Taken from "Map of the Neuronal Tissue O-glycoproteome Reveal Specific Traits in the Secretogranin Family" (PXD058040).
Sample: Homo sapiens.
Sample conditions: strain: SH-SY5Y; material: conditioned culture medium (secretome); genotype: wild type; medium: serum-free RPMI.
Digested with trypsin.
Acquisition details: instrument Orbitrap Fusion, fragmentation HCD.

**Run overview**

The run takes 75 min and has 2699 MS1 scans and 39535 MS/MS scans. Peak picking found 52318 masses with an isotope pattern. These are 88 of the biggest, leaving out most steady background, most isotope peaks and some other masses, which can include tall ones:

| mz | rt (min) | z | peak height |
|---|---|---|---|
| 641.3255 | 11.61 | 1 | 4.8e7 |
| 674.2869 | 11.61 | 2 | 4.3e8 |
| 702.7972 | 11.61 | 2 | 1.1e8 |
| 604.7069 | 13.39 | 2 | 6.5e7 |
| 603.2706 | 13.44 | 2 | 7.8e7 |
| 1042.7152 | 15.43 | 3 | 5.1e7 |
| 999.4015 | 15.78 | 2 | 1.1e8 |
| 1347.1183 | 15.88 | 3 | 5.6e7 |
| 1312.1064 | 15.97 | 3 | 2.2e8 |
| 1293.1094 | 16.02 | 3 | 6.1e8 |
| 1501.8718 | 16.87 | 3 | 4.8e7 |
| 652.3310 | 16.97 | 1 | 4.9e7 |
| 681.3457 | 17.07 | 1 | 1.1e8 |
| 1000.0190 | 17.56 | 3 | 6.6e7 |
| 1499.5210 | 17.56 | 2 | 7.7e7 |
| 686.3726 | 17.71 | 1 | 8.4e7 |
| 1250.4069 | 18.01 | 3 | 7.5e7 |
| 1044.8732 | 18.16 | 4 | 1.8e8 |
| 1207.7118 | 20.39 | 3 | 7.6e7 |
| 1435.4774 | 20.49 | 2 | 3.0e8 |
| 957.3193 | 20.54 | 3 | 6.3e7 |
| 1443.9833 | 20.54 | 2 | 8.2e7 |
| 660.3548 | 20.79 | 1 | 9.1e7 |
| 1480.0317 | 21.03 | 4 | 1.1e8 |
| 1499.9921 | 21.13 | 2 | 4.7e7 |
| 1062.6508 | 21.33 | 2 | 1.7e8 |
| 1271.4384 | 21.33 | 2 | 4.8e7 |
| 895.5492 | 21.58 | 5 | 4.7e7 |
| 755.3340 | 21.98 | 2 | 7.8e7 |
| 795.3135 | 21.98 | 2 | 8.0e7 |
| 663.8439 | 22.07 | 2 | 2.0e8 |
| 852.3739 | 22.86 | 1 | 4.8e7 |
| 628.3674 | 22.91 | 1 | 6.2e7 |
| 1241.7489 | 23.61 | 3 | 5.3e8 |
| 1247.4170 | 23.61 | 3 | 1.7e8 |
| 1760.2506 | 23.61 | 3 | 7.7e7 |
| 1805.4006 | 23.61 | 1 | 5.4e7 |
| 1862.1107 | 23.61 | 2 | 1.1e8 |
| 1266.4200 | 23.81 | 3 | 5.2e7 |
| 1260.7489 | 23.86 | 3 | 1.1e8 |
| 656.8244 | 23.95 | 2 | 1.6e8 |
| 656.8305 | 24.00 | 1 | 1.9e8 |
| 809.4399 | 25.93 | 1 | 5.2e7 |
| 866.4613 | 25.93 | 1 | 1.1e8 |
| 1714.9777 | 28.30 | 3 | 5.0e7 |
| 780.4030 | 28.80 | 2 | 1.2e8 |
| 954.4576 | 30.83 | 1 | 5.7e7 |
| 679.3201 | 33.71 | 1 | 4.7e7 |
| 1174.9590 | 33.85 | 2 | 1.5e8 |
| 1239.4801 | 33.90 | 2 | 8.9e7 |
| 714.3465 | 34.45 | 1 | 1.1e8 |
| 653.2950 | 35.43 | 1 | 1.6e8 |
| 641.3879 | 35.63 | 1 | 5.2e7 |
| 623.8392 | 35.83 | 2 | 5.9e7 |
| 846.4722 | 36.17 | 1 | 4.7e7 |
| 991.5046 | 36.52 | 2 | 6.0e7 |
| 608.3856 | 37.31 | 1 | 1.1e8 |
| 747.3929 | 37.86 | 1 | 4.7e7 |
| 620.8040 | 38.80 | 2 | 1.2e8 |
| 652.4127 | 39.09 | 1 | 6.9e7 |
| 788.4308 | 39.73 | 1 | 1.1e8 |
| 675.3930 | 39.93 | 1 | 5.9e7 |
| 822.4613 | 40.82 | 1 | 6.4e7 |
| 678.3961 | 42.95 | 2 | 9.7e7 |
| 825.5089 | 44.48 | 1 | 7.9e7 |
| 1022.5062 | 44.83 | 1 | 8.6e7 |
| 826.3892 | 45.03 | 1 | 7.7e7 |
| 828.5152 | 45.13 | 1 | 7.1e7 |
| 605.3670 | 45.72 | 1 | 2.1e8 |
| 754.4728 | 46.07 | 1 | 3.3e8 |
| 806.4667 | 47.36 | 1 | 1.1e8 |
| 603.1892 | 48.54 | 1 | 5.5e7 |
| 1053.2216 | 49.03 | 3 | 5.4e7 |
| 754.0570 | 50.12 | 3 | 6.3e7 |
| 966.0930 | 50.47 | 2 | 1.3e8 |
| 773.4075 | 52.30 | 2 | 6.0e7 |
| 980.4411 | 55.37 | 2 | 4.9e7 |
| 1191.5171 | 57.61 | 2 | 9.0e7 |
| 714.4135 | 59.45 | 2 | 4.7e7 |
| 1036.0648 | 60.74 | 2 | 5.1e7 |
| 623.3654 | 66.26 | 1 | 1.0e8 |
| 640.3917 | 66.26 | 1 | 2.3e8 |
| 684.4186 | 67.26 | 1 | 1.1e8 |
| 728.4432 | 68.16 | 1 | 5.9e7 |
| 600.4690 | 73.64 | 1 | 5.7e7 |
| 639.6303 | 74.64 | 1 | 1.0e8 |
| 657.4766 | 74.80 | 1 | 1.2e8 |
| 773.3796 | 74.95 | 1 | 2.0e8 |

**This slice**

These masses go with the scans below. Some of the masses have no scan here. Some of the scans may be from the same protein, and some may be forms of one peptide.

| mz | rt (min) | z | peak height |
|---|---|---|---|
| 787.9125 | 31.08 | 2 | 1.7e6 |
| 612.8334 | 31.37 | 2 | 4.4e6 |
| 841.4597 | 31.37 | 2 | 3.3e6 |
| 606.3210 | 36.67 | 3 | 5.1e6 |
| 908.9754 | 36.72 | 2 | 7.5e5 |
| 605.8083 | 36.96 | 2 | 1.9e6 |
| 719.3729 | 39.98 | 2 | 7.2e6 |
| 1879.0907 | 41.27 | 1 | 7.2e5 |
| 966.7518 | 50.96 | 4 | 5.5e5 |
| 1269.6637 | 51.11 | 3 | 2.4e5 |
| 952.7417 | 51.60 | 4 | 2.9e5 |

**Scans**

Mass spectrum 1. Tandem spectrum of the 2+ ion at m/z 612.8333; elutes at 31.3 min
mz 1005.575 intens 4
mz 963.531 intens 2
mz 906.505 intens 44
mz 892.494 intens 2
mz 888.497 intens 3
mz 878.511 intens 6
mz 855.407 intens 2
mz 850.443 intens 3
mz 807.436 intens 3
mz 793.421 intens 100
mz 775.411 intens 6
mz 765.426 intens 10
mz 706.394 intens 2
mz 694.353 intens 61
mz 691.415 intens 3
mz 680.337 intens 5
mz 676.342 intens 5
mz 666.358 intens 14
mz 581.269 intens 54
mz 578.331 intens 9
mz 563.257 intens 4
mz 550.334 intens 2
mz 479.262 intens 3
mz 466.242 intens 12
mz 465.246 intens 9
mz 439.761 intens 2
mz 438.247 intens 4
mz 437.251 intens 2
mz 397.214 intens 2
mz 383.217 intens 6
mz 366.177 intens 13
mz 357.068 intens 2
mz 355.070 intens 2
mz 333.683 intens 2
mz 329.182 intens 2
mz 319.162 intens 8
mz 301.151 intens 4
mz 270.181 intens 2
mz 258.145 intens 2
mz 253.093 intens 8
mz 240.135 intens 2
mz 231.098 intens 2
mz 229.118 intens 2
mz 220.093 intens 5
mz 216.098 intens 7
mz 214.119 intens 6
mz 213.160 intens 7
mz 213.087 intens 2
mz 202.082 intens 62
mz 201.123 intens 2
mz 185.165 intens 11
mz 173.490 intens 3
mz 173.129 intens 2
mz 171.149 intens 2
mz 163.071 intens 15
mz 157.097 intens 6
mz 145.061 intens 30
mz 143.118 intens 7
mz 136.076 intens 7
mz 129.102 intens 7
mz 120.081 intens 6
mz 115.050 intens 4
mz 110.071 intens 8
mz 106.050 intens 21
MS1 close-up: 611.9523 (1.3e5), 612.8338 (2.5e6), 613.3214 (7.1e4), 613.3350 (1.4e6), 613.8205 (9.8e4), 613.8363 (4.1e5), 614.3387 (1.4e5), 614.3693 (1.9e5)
Matched peaks:
106.050 → y1
110.071 → imm(H)
115.050 → int GG
129.102 → int VG-CO
145.061 → y2-H2O
157.097 → int VG
163.071 → y2
185.165 → int IV-CO
201.123 → int DI-CO
202.082 → y3-H2O
213.160 → int IV
214.119 → int VGG
216.098 → b2
220.093 → y3
229.118 → int DI
253.093 → int HD
270.181 → int LVG
301.151 → y4-H2O
319.162 → y4
329.182 → b3
366.177 → int IHD
397.214 → b7 2+
438.247 → a4
465.246 → int HDIV
466.242 → b4
479.262 → int IHDI
563.257 → b5-H2O
581.269 → b5
666.358 → a6
676.342 → b6-H2O
694.353 → b6
765.426 → a7
775.411 → b7-H2O
793.421 → b7
878.511 → a8
888.497 → b8-H2O
906.505 → b8
1005.575 → b9
Matches:
  SQIHDIVLVGGS | very high
From: Heat shock cognate 71 kDa protein (HSPA8, P11142)

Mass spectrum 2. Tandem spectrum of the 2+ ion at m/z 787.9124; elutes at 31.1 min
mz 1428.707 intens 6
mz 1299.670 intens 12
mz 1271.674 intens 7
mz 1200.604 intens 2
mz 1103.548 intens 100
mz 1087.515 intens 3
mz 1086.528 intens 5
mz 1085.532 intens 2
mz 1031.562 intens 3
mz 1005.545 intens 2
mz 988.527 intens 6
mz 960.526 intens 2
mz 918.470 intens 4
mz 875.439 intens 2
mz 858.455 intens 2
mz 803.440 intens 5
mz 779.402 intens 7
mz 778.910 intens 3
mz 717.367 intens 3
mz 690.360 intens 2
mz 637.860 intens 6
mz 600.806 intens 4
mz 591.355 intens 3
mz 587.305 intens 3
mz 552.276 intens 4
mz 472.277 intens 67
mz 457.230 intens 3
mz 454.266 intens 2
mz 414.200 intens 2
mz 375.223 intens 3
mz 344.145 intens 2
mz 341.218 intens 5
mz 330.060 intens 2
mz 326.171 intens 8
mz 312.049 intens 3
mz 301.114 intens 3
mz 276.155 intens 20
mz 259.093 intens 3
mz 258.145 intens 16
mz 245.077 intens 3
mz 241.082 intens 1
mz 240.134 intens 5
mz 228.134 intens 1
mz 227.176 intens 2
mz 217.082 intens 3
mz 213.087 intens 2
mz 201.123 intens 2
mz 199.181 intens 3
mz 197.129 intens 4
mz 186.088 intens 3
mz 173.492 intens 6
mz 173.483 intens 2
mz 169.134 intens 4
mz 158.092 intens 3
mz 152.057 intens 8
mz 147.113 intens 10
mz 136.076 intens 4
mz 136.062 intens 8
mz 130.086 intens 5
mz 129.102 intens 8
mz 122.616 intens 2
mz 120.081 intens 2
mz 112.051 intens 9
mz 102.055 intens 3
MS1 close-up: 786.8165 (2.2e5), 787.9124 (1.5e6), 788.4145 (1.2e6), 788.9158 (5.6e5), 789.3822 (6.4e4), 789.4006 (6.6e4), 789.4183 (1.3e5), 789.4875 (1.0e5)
Matched peaks:
102.055 → imm(E)
120.081 → imm(F)
129.102 → y1-H2O
130.086 → y1-NH3
147.113 → y1
158.092 → a2
169.134 → int PV-CO
186.088 → b2
197.129 → int PV
213.087 → int DP
258.145 → y2-H2O
276.155 → y2
301.114 → b3
326.171 → int LDP
375.223 → y3
414.200 → b4
454.266 → y4-H2O
472.277 → y4
552.276 → b10 2+
587.305 → y5
600.806 → b11 2+
637.860 → y11 2+
717.367 → b6
778.910 → precursor-H2O 2+
779.402 → precursor-NH3 2+
858.455 → y8
875.439 → b8
960.526 → a9
988.527 → b9
1085.532 → b10-H2O
1086.528 → b10-NH3
1103.548 → b10
1200.604 → b11
1271.674 → a12
1299.670 → b12
1428.707 → b13
Matches:
  NADLFRGTLDPVEK | very high
From: Heat shock cognate 71 kDa protein (HSPA8, P11142)

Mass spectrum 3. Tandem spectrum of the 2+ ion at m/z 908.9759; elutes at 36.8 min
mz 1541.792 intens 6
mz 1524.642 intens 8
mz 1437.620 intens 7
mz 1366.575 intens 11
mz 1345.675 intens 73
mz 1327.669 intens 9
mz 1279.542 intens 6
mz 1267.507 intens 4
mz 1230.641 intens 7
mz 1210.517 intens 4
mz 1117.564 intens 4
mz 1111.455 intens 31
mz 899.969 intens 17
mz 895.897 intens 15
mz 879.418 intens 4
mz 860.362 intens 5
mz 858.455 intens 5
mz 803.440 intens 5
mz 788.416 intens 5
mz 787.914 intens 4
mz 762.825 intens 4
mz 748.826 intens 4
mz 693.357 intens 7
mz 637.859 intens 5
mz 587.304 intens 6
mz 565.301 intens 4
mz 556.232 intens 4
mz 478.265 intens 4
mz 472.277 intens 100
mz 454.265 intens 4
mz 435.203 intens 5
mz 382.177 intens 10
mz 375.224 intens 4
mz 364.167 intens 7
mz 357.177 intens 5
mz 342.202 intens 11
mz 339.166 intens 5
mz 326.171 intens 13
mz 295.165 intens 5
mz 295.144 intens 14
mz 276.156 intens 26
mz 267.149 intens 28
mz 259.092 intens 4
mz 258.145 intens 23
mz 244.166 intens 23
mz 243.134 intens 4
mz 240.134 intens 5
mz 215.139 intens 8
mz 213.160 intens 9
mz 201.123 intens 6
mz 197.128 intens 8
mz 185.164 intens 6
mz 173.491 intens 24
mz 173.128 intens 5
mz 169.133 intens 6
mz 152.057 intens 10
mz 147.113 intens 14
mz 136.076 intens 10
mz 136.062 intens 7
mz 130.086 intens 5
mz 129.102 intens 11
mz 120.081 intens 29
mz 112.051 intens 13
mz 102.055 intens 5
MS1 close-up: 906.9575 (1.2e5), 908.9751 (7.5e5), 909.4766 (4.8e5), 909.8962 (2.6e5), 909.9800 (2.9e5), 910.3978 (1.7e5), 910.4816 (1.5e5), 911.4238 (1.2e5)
Compared with scan 2, the neutral mass is about 242.13 Da heavier. The peaks in common include scan 2's y1, y2, y3, y4, y5, y8 and y11 2+. Shifted by that mass: that scan's b8 to 1117.564 (b10 here), b9 to 1230.641 (b11 here), b10 to 1345.675 (b12 here), b12 to 1541.792 (b14 here).
Matched peaks:
102.055 → a1
120.081 → imm(F)
129.102 → y1-H2O
130.086 → y1-NH3
147.113 → y1
169.133 → int PV-CO
197.128 → int PV
215.139 → a2
243.134 → b2
258.145 → y2-H2O
276.156 → y2
326.171 → int LDP
339.166 → b3-H2O
357.177 → b3
375.224 → y3
454.265 → y4-H2O
472.277 → y4
587.304 → y5
637.859 → y11 2+
787.914 → y14 2+
788.416 → y14 2+ 13C
858.455 → y8
899.969 → precursor-H2O 2+
1117.564 → b10
1230.641 → b11
1327.669 → b12-H2O
1345.675 → b12
1541.792 → b14
Matches:
  ELNADLFRGTLDPVEK | very high
From: Heat shock cognate 71 kDa protein (HSPA8, P11142)

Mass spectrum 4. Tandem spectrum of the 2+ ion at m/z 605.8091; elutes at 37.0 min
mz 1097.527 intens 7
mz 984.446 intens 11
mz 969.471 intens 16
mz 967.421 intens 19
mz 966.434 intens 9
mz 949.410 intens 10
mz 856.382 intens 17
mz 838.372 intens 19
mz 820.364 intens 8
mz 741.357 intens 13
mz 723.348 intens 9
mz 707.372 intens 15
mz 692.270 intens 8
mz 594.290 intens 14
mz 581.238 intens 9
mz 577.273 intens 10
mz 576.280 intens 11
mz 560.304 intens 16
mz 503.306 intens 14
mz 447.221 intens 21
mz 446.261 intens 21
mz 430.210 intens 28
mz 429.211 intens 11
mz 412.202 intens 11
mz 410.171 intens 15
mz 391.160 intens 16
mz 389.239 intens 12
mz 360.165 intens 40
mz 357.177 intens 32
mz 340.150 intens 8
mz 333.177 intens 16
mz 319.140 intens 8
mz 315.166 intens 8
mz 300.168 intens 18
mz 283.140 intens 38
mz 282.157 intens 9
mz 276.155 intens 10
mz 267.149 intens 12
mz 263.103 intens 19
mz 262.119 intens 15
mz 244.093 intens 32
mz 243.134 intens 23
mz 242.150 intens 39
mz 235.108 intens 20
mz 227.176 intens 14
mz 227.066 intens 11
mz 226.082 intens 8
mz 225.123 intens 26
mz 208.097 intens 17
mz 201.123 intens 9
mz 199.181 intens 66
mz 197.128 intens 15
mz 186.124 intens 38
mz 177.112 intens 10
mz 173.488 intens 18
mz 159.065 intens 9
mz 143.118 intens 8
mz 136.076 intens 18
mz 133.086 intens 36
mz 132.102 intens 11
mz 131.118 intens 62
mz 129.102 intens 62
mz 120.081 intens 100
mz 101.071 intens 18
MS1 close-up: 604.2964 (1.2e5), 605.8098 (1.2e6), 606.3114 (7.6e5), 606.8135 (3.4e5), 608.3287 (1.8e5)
Matched peaks:
101.071 → imm(Q)
120.081 → imm(F)
199.181 → a2
227.176 → b2
276.155 → y2
300.168 → int NGK
315.166 → y3-H2O
319.140 → int FNG
333.177 → y3
357.177 → int LQD
391.160 → int QDF
410.171 → int DFF
429.211 → y4-H2O
447.221 → y4
576.280 → y5-H2O
594.290 → y5
723.348 → y6-H2O
741.357 → y6
838.372 → y7-H2O
856.382 → y7
966.434 → y8-H2O
967.421 → y8-NH3
984.446 → y8
1097.527 → y9
Matches:
  LLQDFFNGKE | very high
From: Heat shock cognate 71 kDa protein (HSPA8, P11142) (or a close relative)

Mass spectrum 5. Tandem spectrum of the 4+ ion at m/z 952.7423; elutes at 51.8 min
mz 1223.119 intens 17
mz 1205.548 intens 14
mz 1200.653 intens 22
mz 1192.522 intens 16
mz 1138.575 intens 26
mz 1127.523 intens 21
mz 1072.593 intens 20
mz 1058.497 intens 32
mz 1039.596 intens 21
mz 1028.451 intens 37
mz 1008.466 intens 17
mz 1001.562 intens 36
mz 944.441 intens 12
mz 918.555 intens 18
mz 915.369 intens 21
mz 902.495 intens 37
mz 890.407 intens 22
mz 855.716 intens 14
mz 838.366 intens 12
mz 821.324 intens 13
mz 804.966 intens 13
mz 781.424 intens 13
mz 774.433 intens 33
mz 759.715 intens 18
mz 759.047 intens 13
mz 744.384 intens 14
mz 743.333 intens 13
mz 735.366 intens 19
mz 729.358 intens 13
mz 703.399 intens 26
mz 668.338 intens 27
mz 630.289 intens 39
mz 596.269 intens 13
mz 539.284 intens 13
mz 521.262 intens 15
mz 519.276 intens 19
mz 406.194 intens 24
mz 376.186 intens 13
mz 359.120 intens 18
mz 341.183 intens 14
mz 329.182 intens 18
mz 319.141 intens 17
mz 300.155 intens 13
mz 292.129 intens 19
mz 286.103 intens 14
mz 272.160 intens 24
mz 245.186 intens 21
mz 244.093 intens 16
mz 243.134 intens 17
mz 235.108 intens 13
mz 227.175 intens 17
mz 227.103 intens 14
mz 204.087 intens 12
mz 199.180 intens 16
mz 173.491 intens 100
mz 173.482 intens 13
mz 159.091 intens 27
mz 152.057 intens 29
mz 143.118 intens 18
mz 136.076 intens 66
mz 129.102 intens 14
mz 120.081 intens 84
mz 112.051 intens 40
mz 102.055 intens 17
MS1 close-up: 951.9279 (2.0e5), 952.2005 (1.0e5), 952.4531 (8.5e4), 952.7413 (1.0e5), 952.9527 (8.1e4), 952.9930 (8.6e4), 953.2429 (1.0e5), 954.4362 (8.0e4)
Matched peaks:
102.055 → imm(E)
120.081 → imm(F)
129.102 → y1-H2O
136.076 → imm(Y)
199.180 → a2
227.175 → b2
292.129 → int AYG
300.155 → int EAV
406.194 → y4
519.276 → y5
703.399 → y7
735.366 → b19 3+
759.047 → b20 3+
774.433 → y8
902.495 → y9
1001.562 → y10
1072.593 → y11
1200.653 → y13
1223.119 → b22 2+
Matches:
  LLQDFFN[Deamidated]GKELNKSINPDEAVAYGAAVQAAILSGDK | low
  LLQDFFNGKELNKSIN[Deamidated]PDEAVAYGAAVQAAILSGDK | very low
  LLQDFFNGKELN[Deamidated]KSINPDEAVAYGAAVQAAILSGDK | very low
From: Heat shock cognate 71 kDa protein (HSPA8, P11142), if the peptide is right

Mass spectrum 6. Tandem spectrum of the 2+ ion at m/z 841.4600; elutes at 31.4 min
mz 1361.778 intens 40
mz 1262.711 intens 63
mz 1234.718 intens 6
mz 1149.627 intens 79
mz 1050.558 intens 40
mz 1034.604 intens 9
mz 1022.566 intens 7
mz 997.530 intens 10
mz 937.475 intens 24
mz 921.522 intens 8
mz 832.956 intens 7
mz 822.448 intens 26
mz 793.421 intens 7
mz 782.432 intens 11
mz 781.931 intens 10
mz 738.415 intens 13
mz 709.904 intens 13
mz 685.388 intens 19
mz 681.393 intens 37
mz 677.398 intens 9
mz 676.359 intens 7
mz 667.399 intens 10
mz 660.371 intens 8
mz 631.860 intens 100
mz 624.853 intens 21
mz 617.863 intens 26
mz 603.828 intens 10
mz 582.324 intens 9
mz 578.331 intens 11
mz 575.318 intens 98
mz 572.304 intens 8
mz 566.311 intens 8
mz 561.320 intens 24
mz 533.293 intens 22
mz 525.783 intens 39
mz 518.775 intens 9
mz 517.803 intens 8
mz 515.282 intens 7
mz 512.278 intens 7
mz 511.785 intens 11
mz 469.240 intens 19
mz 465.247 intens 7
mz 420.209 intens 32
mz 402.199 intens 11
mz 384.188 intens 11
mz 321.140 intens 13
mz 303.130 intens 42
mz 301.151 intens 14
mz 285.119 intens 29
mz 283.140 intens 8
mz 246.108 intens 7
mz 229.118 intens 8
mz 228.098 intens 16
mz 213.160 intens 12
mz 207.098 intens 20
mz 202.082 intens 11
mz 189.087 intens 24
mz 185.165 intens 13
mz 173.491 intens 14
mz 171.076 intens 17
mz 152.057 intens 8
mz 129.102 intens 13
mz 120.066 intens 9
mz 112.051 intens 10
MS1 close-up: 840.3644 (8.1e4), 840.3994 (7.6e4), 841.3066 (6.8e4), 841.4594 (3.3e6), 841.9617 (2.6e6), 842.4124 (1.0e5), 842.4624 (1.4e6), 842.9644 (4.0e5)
Matched peaks:
120.066 → y1
185.165 → int IV-CO
189.087 → y2-H2O
202.082 → int GGS
207.098 → y2
213.160 → int IV
229.118 → b2
246.108 → y3-H2O
301.151 → int VGGS
303.130 → y4-H2O
321.140 → y4
402.199 → y5-H2O
420.209 → y5
465.247 → int HDIV
469.240 → b8 2+
515.282 → y6-H2O
525.783 → b9 2+
533.293 → y6
566.311 → b10-H2O 2+
572.304 → b5
575.318 → b10 2+
631.860 → b11 2+
681.393 → b12 2+
685.388 → b6
709.904 → b13 2+
738.415 → b14 2+
781.931 → b15 2+
782.432 → b15 2+ 13C
822.448 → b7
937.475 → b8
997.530 → y10
1022.566 → a9
1050.558 → b9
1149.627 → b10
1234.718 → a11
1262.711 → b11
1361.778 → b12
Matches:
  LDKSQIHDIVLVGGST | very high
From: Heat shock cognate 71 kDa protein (HSPA8, P11142)

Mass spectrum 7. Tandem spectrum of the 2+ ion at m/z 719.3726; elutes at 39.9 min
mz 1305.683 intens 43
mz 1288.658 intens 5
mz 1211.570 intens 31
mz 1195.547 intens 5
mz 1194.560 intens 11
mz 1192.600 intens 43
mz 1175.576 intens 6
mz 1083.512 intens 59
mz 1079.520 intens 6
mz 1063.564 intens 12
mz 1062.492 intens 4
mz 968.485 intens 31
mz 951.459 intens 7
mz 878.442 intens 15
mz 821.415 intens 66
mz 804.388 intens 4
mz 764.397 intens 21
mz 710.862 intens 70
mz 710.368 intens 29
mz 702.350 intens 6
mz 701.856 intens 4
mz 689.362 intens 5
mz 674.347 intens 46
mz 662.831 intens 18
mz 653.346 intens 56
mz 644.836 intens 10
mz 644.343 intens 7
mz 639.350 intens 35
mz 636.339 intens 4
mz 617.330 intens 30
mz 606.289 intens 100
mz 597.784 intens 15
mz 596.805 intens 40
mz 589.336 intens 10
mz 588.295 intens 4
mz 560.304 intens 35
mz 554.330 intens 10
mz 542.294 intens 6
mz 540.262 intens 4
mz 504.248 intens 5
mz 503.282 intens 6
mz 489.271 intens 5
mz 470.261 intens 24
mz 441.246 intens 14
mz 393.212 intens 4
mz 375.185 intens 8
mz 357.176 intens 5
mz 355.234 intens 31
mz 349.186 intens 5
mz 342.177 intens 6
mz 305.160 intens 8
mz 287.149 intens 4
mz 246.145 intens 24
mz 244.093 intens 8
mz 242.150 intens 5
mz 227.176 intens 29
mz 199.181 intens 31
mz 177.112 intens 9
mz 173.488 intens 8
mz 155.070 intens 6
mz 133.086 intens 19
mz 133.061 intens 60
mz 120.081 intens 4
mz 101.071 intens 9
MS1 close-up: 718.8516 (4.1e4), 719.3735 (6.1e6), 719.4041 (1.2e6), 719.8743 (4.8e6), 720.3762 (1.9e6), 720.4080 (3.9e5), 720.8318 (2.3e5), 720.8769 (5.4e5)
Against scan 4, this peptide measures about 227.13 Da heavier. The peaks in common include that scan's b2. Shifted by that mass: scan 4's y2 to 503.282 (y4 here), y3 to 560.304 (y5 here), y4 to 674.347 (y6 here), y5 to 821.415 (y7 here), y6 to 968.485 (y8 here).
Matched peaks:
101.071 → imm(Q)
120.081 → imm(F)
133.061 → y1
199.181 → a2
227.176 → b2
242.150 → int LQ
244.093 → int QD
246.145 → y2
355.234 → b3
357.176 → y3-H2O
375.185 → y3
470.261 → b4
503.282 → y4
504.248 → int LQDF
542.294 → y5-H2O
560.304 → y5
588.295 → b10-NH3 2+
589.336 → a5
596.805 → b10 2+
606.289 → y10 2+
617.330 → b5
644.343 → b11-H2O 2+
644.836 → b11-NH3 2+
653.346 → b11 2+
662.831 → y11 2+
674.347 → y6
710.368 → precursor-H2O 2+
710.862 → precursor-NH3 2+
764.397 → b6
804.388 → y7-NH3
821.415 → y7
878.442 → b7
951.459 → y8-NH3
968.485 → y8
1063.564 → b9
1083.512 → y9
1175.576 → b10-NH3
1192.600 → b10
1211.570 → y10
1288.658 → b11-NH3
1305.683 → b11
Matches:
  LLQDFFNGKELN | very high
From: Heat shock cognate 71 kDa protein (HSPA8, P11142) (or a close relative)

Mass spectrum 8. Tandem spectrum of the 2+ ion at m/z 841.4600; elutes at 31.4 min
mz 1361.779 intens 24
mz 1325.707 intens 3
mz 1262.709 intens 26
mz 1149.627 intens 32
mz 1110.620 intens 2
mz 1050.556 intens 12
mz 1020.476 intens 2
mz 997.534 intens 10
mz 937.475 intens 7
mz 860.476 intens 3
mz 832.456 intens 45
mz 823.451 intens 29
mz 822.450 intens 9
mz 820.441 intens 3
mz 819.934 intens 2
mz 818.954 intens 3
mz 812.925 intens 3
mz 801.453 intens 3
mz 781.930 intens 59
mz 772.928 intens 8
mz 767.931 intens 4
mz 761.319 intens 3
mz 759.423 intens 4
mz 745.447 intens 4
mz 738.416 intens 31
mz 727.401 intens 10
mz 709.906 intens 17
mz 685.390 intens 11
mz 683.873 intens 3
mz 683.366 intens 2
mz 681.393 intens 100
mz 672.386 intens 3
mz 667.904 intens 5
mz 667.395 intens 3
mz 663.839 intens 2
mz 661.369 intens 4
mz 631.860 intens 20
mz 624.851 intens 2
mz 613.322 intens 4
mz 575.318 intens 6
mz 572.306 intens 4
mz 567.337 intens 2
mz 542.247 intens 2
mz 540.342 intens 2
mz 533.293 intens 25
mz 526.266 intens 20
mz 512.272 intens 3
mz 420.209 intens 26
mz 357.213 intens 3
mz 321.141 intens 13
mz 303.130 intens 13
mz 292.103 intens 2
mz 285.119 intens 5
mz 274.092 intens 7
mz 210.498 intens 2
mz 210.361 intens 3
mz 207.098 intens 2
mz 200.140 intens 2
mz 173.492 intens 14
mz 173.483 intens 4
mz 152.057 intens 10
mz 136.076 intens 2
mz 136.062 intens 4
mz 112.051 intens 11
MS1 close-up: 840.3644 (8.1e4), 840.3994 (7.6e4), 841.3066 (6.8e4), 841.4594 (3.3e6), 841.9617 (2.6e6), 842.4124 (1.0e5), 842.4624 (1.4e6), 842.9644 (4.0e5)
The same precursor as scan 6 and at about the same time. Recurring here: scan 6's b13 2+, b14 2+, b15 2+, y2, y4, y5, y6 and y10.
Matched peaks:
207.098 → y2
303.130 → y4-H2O
321.141 → y4
357.213 → b3
420.209 → y5
533.293 → y6
572.306 → b5
575.318 → b10 2+
631.860 → b11 2+
672.386 → b12-H2O 2+
681.393 → b12 2+
685.390 → b6
709.906 → b13 2+
727.401 → y14 2+
738.416 → b14 2+
745.447 → y8
772.928 → b15-H2O 2+
781.930 → b15 2+
822.450 → b7
832.456 → precursor-H2O 2+
860.476 → y9
937.475 → b8
997.534 → y10
1050.556 → b9
1110.620 → y11
1149.627 → b10
1262.709 → b11
1325.707 → y13
1361.779 → b12
Matches:
  LDKSQIHDIVLVGGST | very high
From: Heat shock cognate 71 kDa protein (HSPA8, P11142)

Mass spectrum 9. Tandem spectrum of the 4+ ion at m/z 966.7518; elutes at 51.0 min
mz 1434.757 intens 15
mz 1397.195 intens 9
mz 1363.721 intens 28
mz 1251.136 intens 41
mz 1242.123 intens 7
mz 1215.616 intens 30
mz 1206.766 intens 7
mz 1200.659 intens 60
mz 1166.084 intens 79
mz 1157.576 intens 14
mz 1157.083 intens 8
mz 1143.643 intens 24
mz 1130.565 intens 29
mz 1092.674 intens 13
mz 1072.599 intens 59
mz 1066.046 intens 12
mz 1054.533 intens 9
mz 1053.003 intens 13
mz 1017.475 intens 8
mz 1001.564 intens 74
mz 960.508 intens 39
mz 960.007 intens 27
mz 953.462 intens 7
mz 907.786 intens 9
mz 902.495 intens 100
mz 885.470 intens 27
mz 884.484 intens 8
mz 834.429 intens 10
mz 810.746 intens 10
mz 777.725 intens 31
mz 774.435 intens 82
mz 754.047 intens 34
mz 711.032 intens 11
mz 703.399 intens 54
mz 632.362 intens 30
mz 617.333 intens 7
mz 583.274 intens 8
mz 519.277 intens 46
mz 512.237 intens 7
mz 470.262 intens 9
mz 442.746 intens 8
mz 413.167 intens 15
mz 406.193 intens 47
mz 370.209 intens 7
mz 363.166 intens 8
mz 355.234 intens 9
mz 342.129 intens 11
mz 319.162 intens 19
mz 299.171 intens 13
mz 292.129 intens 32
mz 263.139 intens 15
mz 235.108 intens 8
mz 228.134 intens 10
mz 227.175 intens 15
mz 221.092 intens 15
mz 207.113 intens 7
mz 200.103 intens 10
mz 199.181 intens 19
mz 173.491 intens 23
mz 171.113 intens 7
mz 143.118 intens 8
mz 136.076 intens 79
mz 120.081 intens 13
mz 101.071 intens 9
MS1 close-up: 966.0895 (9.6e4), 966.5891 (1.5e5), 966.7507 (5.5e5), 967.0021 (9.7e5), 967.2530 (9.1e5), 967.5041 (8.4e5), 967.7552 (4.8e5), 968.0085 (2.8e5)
Matched peaks:
101.071 → imm(Q)
120.081 → imm(F)
136.076 → imm(Y)
143.118 → int AV-CO
171.113 → int AV
199.181 → a2
200.103 → int QA
207.113 → int AY-CO
221.092 → int YG
227.175 → b2
228.134 → int LN
235.108 → int AY
292.129 → int AYG
299.171 → int AVQ
319.162 → y3
342.129 → int PDE
355.234 → b3
363.166 → int AYGA
370.209 → int AAVQ
406.193 → y4
413.167 → int PDEA
442.746 → y9-H2O 2+
470.262 → b4
512.237 → int PDEAV
519.277 → y5
583.274 → int PDEAVA
617.333 → b5
632.362 → y6
703.399 → y7
711.032 → b18 3+
754.047 → b19 3+
774.435 → y8
777.725 → b20 3+
810.746 → b21 3+
834.429 → b22 3+
884.484 → y9-H2O
885.470 → y9-NH3
902.495 → y9
907.786 → b24 3+
960.007 → b16 2+
960.508 → b16 2+ 13C
1001.564 → y10
1054.533 → b29 3+
1066.046 → b18 2+
1072.599 → y11
1130.565 → b19 2+
1143.643 → y12
1157.083 → b20-H2O 2+
1157.576 → b20-NH3 2+
1166.084 → b20 2+
1200.659 → y13
1215.616 → b21 2+
1242.123 → b22-H2O 2+
1251.136 → b22 2+
1363.721 → y14
1434.757 → y15
Matches:
  LLQDFFNGK[Carbamidomethyl]ELNKSINPDEAVAYGAAVQAAILSGDK | very low
  LLQDFFNGKELNK[Carbamidomethyl]SINPDEAVAYGAAVQAAILSGDK | very low
From: Heat shock cognate 71 kDa protein (HSPA8, P11142), if the peptide is right

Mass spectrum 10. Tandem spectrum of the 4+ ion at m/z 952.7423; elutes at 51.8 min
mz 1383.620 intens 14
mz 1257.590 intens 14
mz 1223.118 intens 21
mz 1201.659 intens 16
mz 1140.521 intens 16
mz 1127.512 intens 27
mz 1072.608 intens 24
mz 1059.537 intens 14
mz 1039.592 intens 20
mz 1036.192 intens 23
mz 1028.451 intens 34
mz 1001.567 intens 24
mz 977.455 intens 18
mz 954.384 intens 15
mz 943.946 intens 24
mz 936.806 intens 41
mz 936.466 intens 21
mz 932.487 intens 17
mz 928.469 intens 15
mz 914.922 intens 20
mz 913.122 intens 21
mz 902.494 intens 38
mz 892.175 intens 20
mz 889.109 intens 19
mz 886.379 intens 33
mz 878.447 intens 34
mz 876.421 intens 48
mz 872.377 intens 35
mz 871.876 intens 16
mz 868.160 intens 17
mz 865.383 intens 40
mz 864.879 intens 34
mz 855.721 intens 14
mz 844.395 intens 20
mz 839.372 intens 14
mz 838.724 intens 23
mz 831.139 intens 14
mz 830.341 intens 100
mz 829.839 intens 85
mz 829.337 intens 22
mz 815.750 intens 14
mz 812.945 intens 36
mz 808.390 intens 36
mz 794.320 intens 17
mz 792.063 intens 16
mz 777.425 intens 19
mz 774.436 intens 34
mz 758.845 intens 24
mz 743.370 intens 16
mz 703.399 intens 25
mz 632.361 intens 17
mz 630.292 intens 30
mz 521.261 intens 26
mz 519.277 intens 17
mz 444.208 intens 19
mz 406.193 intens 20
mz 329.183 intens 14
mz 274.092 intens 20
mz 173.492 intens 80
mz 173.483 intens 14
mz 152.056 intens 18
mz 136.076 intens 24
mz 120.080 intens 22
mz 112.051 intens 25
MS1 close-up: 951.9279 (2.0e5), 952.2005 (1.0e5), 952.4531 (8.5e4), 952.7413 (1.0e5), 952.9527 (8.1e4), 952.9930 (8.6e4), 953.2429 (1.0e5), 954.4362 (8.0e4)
Matched peaks:
120.080 → imm(F)
136.076 → imm(Y)
406.193 → y4
519.277 → y5
632.361 → y6
703.399 → y7
774.436 → y8
792.063 → b21 3+
815.750 → b22 3+
889.109 → b24 3+
902.494 → y9
936.466 → b26 3+
936.806 → b26 3+ 13C
1001.567 → y10
1059.537 → b30 3+
1072.608 → y11
1223.118 → b22 2+
Matches:
  LLQDFFN[Deamidated]GKELNKSINPDEAVAYGAAVQAAILSGDK | low
  LLQDFFNGKELNKSIN[Deamidated]PDEAVAYGAAVQAAILSGDK | very low
  LLQDFFNGKELN[Deamidated]KSINPDEAVAYGAAVQAAILSGDK | very low
From: Heat shock cognate 71 kDa protein (HSPA8, P11142)

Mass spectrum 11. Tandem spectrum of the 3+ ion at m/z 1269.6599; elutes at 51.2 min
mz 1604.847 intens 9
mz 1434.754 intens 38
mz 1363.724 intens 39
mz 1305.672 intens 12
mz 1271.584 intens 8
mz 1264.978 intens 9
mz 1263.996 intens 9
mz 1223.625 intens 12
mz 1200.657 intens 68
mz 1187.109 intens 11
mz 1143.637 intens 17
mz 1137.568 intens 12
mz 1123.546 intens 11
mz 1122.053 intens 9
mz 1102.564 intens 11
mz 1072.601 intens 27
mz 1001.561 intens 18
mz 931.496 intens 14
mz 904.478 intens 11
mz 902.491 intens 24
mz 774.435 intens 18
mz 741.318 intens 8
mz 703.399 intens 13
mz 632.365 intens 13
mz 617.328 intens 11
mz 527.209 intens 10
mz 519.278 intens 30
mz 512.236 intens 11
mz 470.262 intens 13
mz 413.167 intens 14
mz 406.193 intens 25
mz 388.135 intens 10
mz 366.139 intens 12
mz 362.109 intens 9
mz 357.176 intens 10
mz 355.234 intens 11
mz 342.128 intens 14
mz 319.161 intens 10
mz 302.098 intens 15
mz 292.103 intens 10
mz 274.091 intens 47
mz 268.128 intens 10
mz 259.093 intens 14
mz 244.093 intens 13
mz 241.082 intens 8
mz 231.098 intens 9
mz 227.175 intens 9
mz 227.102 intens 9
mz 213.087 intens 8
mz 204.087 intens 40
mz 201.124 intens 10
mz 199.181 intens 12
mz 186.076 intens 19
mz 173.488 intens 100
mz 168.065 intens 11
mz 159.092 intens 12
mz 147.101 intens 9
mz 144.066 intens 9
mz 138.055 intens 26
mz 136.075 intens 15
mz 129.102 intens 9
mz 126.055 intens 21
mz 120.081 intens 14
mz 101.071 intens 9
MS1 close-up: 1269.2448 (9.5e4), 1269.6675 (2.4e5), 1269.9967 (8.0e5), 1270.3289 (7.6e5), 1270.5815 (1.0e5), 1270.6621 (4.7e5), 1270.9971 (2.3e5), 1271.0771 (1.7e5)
Relative to scan 7, this peptide measures about 2369.23 Da heavier. Shared peaks include scan 7's b2, b3, b4, b5 and b11.
Matched peaks:
101.071 → imm(Q)
120.081 → imm(F)
129.102 → y1-H2O
136.075 → imm(Y)
199.181 → a2
201.124 → int SI
213.087 → int PD
227.175 → b2
244.093 → int QD
319.161 → y3
342.128 → int PDE
355.234 → b3
357.176 → int LQD
406.193 → y4
413.167 → int PDEA
470.262 → b4
512.236 → int PDEAV
519.278 → y5
617.328 → b5
632.365 → y6
703.399 → y7
774.435 → y8
902.491 → y9
931.496 → b16 2+
1001.561 → y10
1072.601 → y11
1122.053 → y23-NH3 2+
1137.568 → b20 2+
1143.637 → y12
1187.109 → b21 2+
1200.657 → y13
1263.996 → precursor-NH3 3+
1305.672 → b11
1363.724 → y14
1434.754 → y15
Matches:
  LLQDFFNGKELNKSINPDEAVAYGAAVQAAILSGDK | very high
From: Heat shock cognate 71 kDa protein (HSPA8, P11142)

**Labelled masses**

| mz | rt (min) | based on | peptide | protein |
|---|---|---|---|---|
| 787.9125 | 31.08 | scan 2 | NADLFRGTLDPVEK | HSPA8 |
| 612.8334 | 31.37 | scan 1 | SQIHDIVLVGGS | HSPA8 |
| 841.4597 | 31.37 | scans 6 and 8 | LDKSQIHDIVLVGGST | HSPA8 |
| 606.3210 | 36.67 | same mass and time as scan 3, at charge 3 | ELNADLFRGTLDPVEK | HSPA8 |
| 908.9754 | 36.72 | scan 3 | ELNADLFRGTLDPVEK | HSPA8 |
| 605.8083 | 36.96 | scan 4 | LLQDFFNGKE | HSPA8 (or a close relative) |
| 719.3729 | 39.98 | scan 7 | LLQDFFNGKELN | HSPA8 (or a close relative) |
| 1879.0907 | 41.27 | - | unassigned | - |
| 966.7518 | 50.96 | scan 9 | LLQDFFNGK[Carbamidomethyl]ELNKSINPDEAVAYGAAVQAAILSGDK (only a guess) | HSPA8, if the peptide is right |
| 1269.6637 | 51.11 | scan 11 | LLQDFFNGKELNKSINPDEAVAYGAAVQAAILSGDK | HSPA8 |
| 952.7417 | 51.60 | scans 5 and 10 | LLQDFFN[Deamidated]GKELNKSINPDEAVAYGAAVQAAILSGDK (only a guess) | HSPA8, if the peptide is right |

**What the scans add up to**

- Scans 1, 2, 3, 4, 6, 7, 8, 10 and 11: 7 peptides of Heat shock cognate 71 kDa protein (HSPA8, P11142). These scans cover residues 304-319, 326-341 and 349-384 of its 646 residues. 2 of the peptides could also come from a close relative. Scans 5 and 9 may belong here too.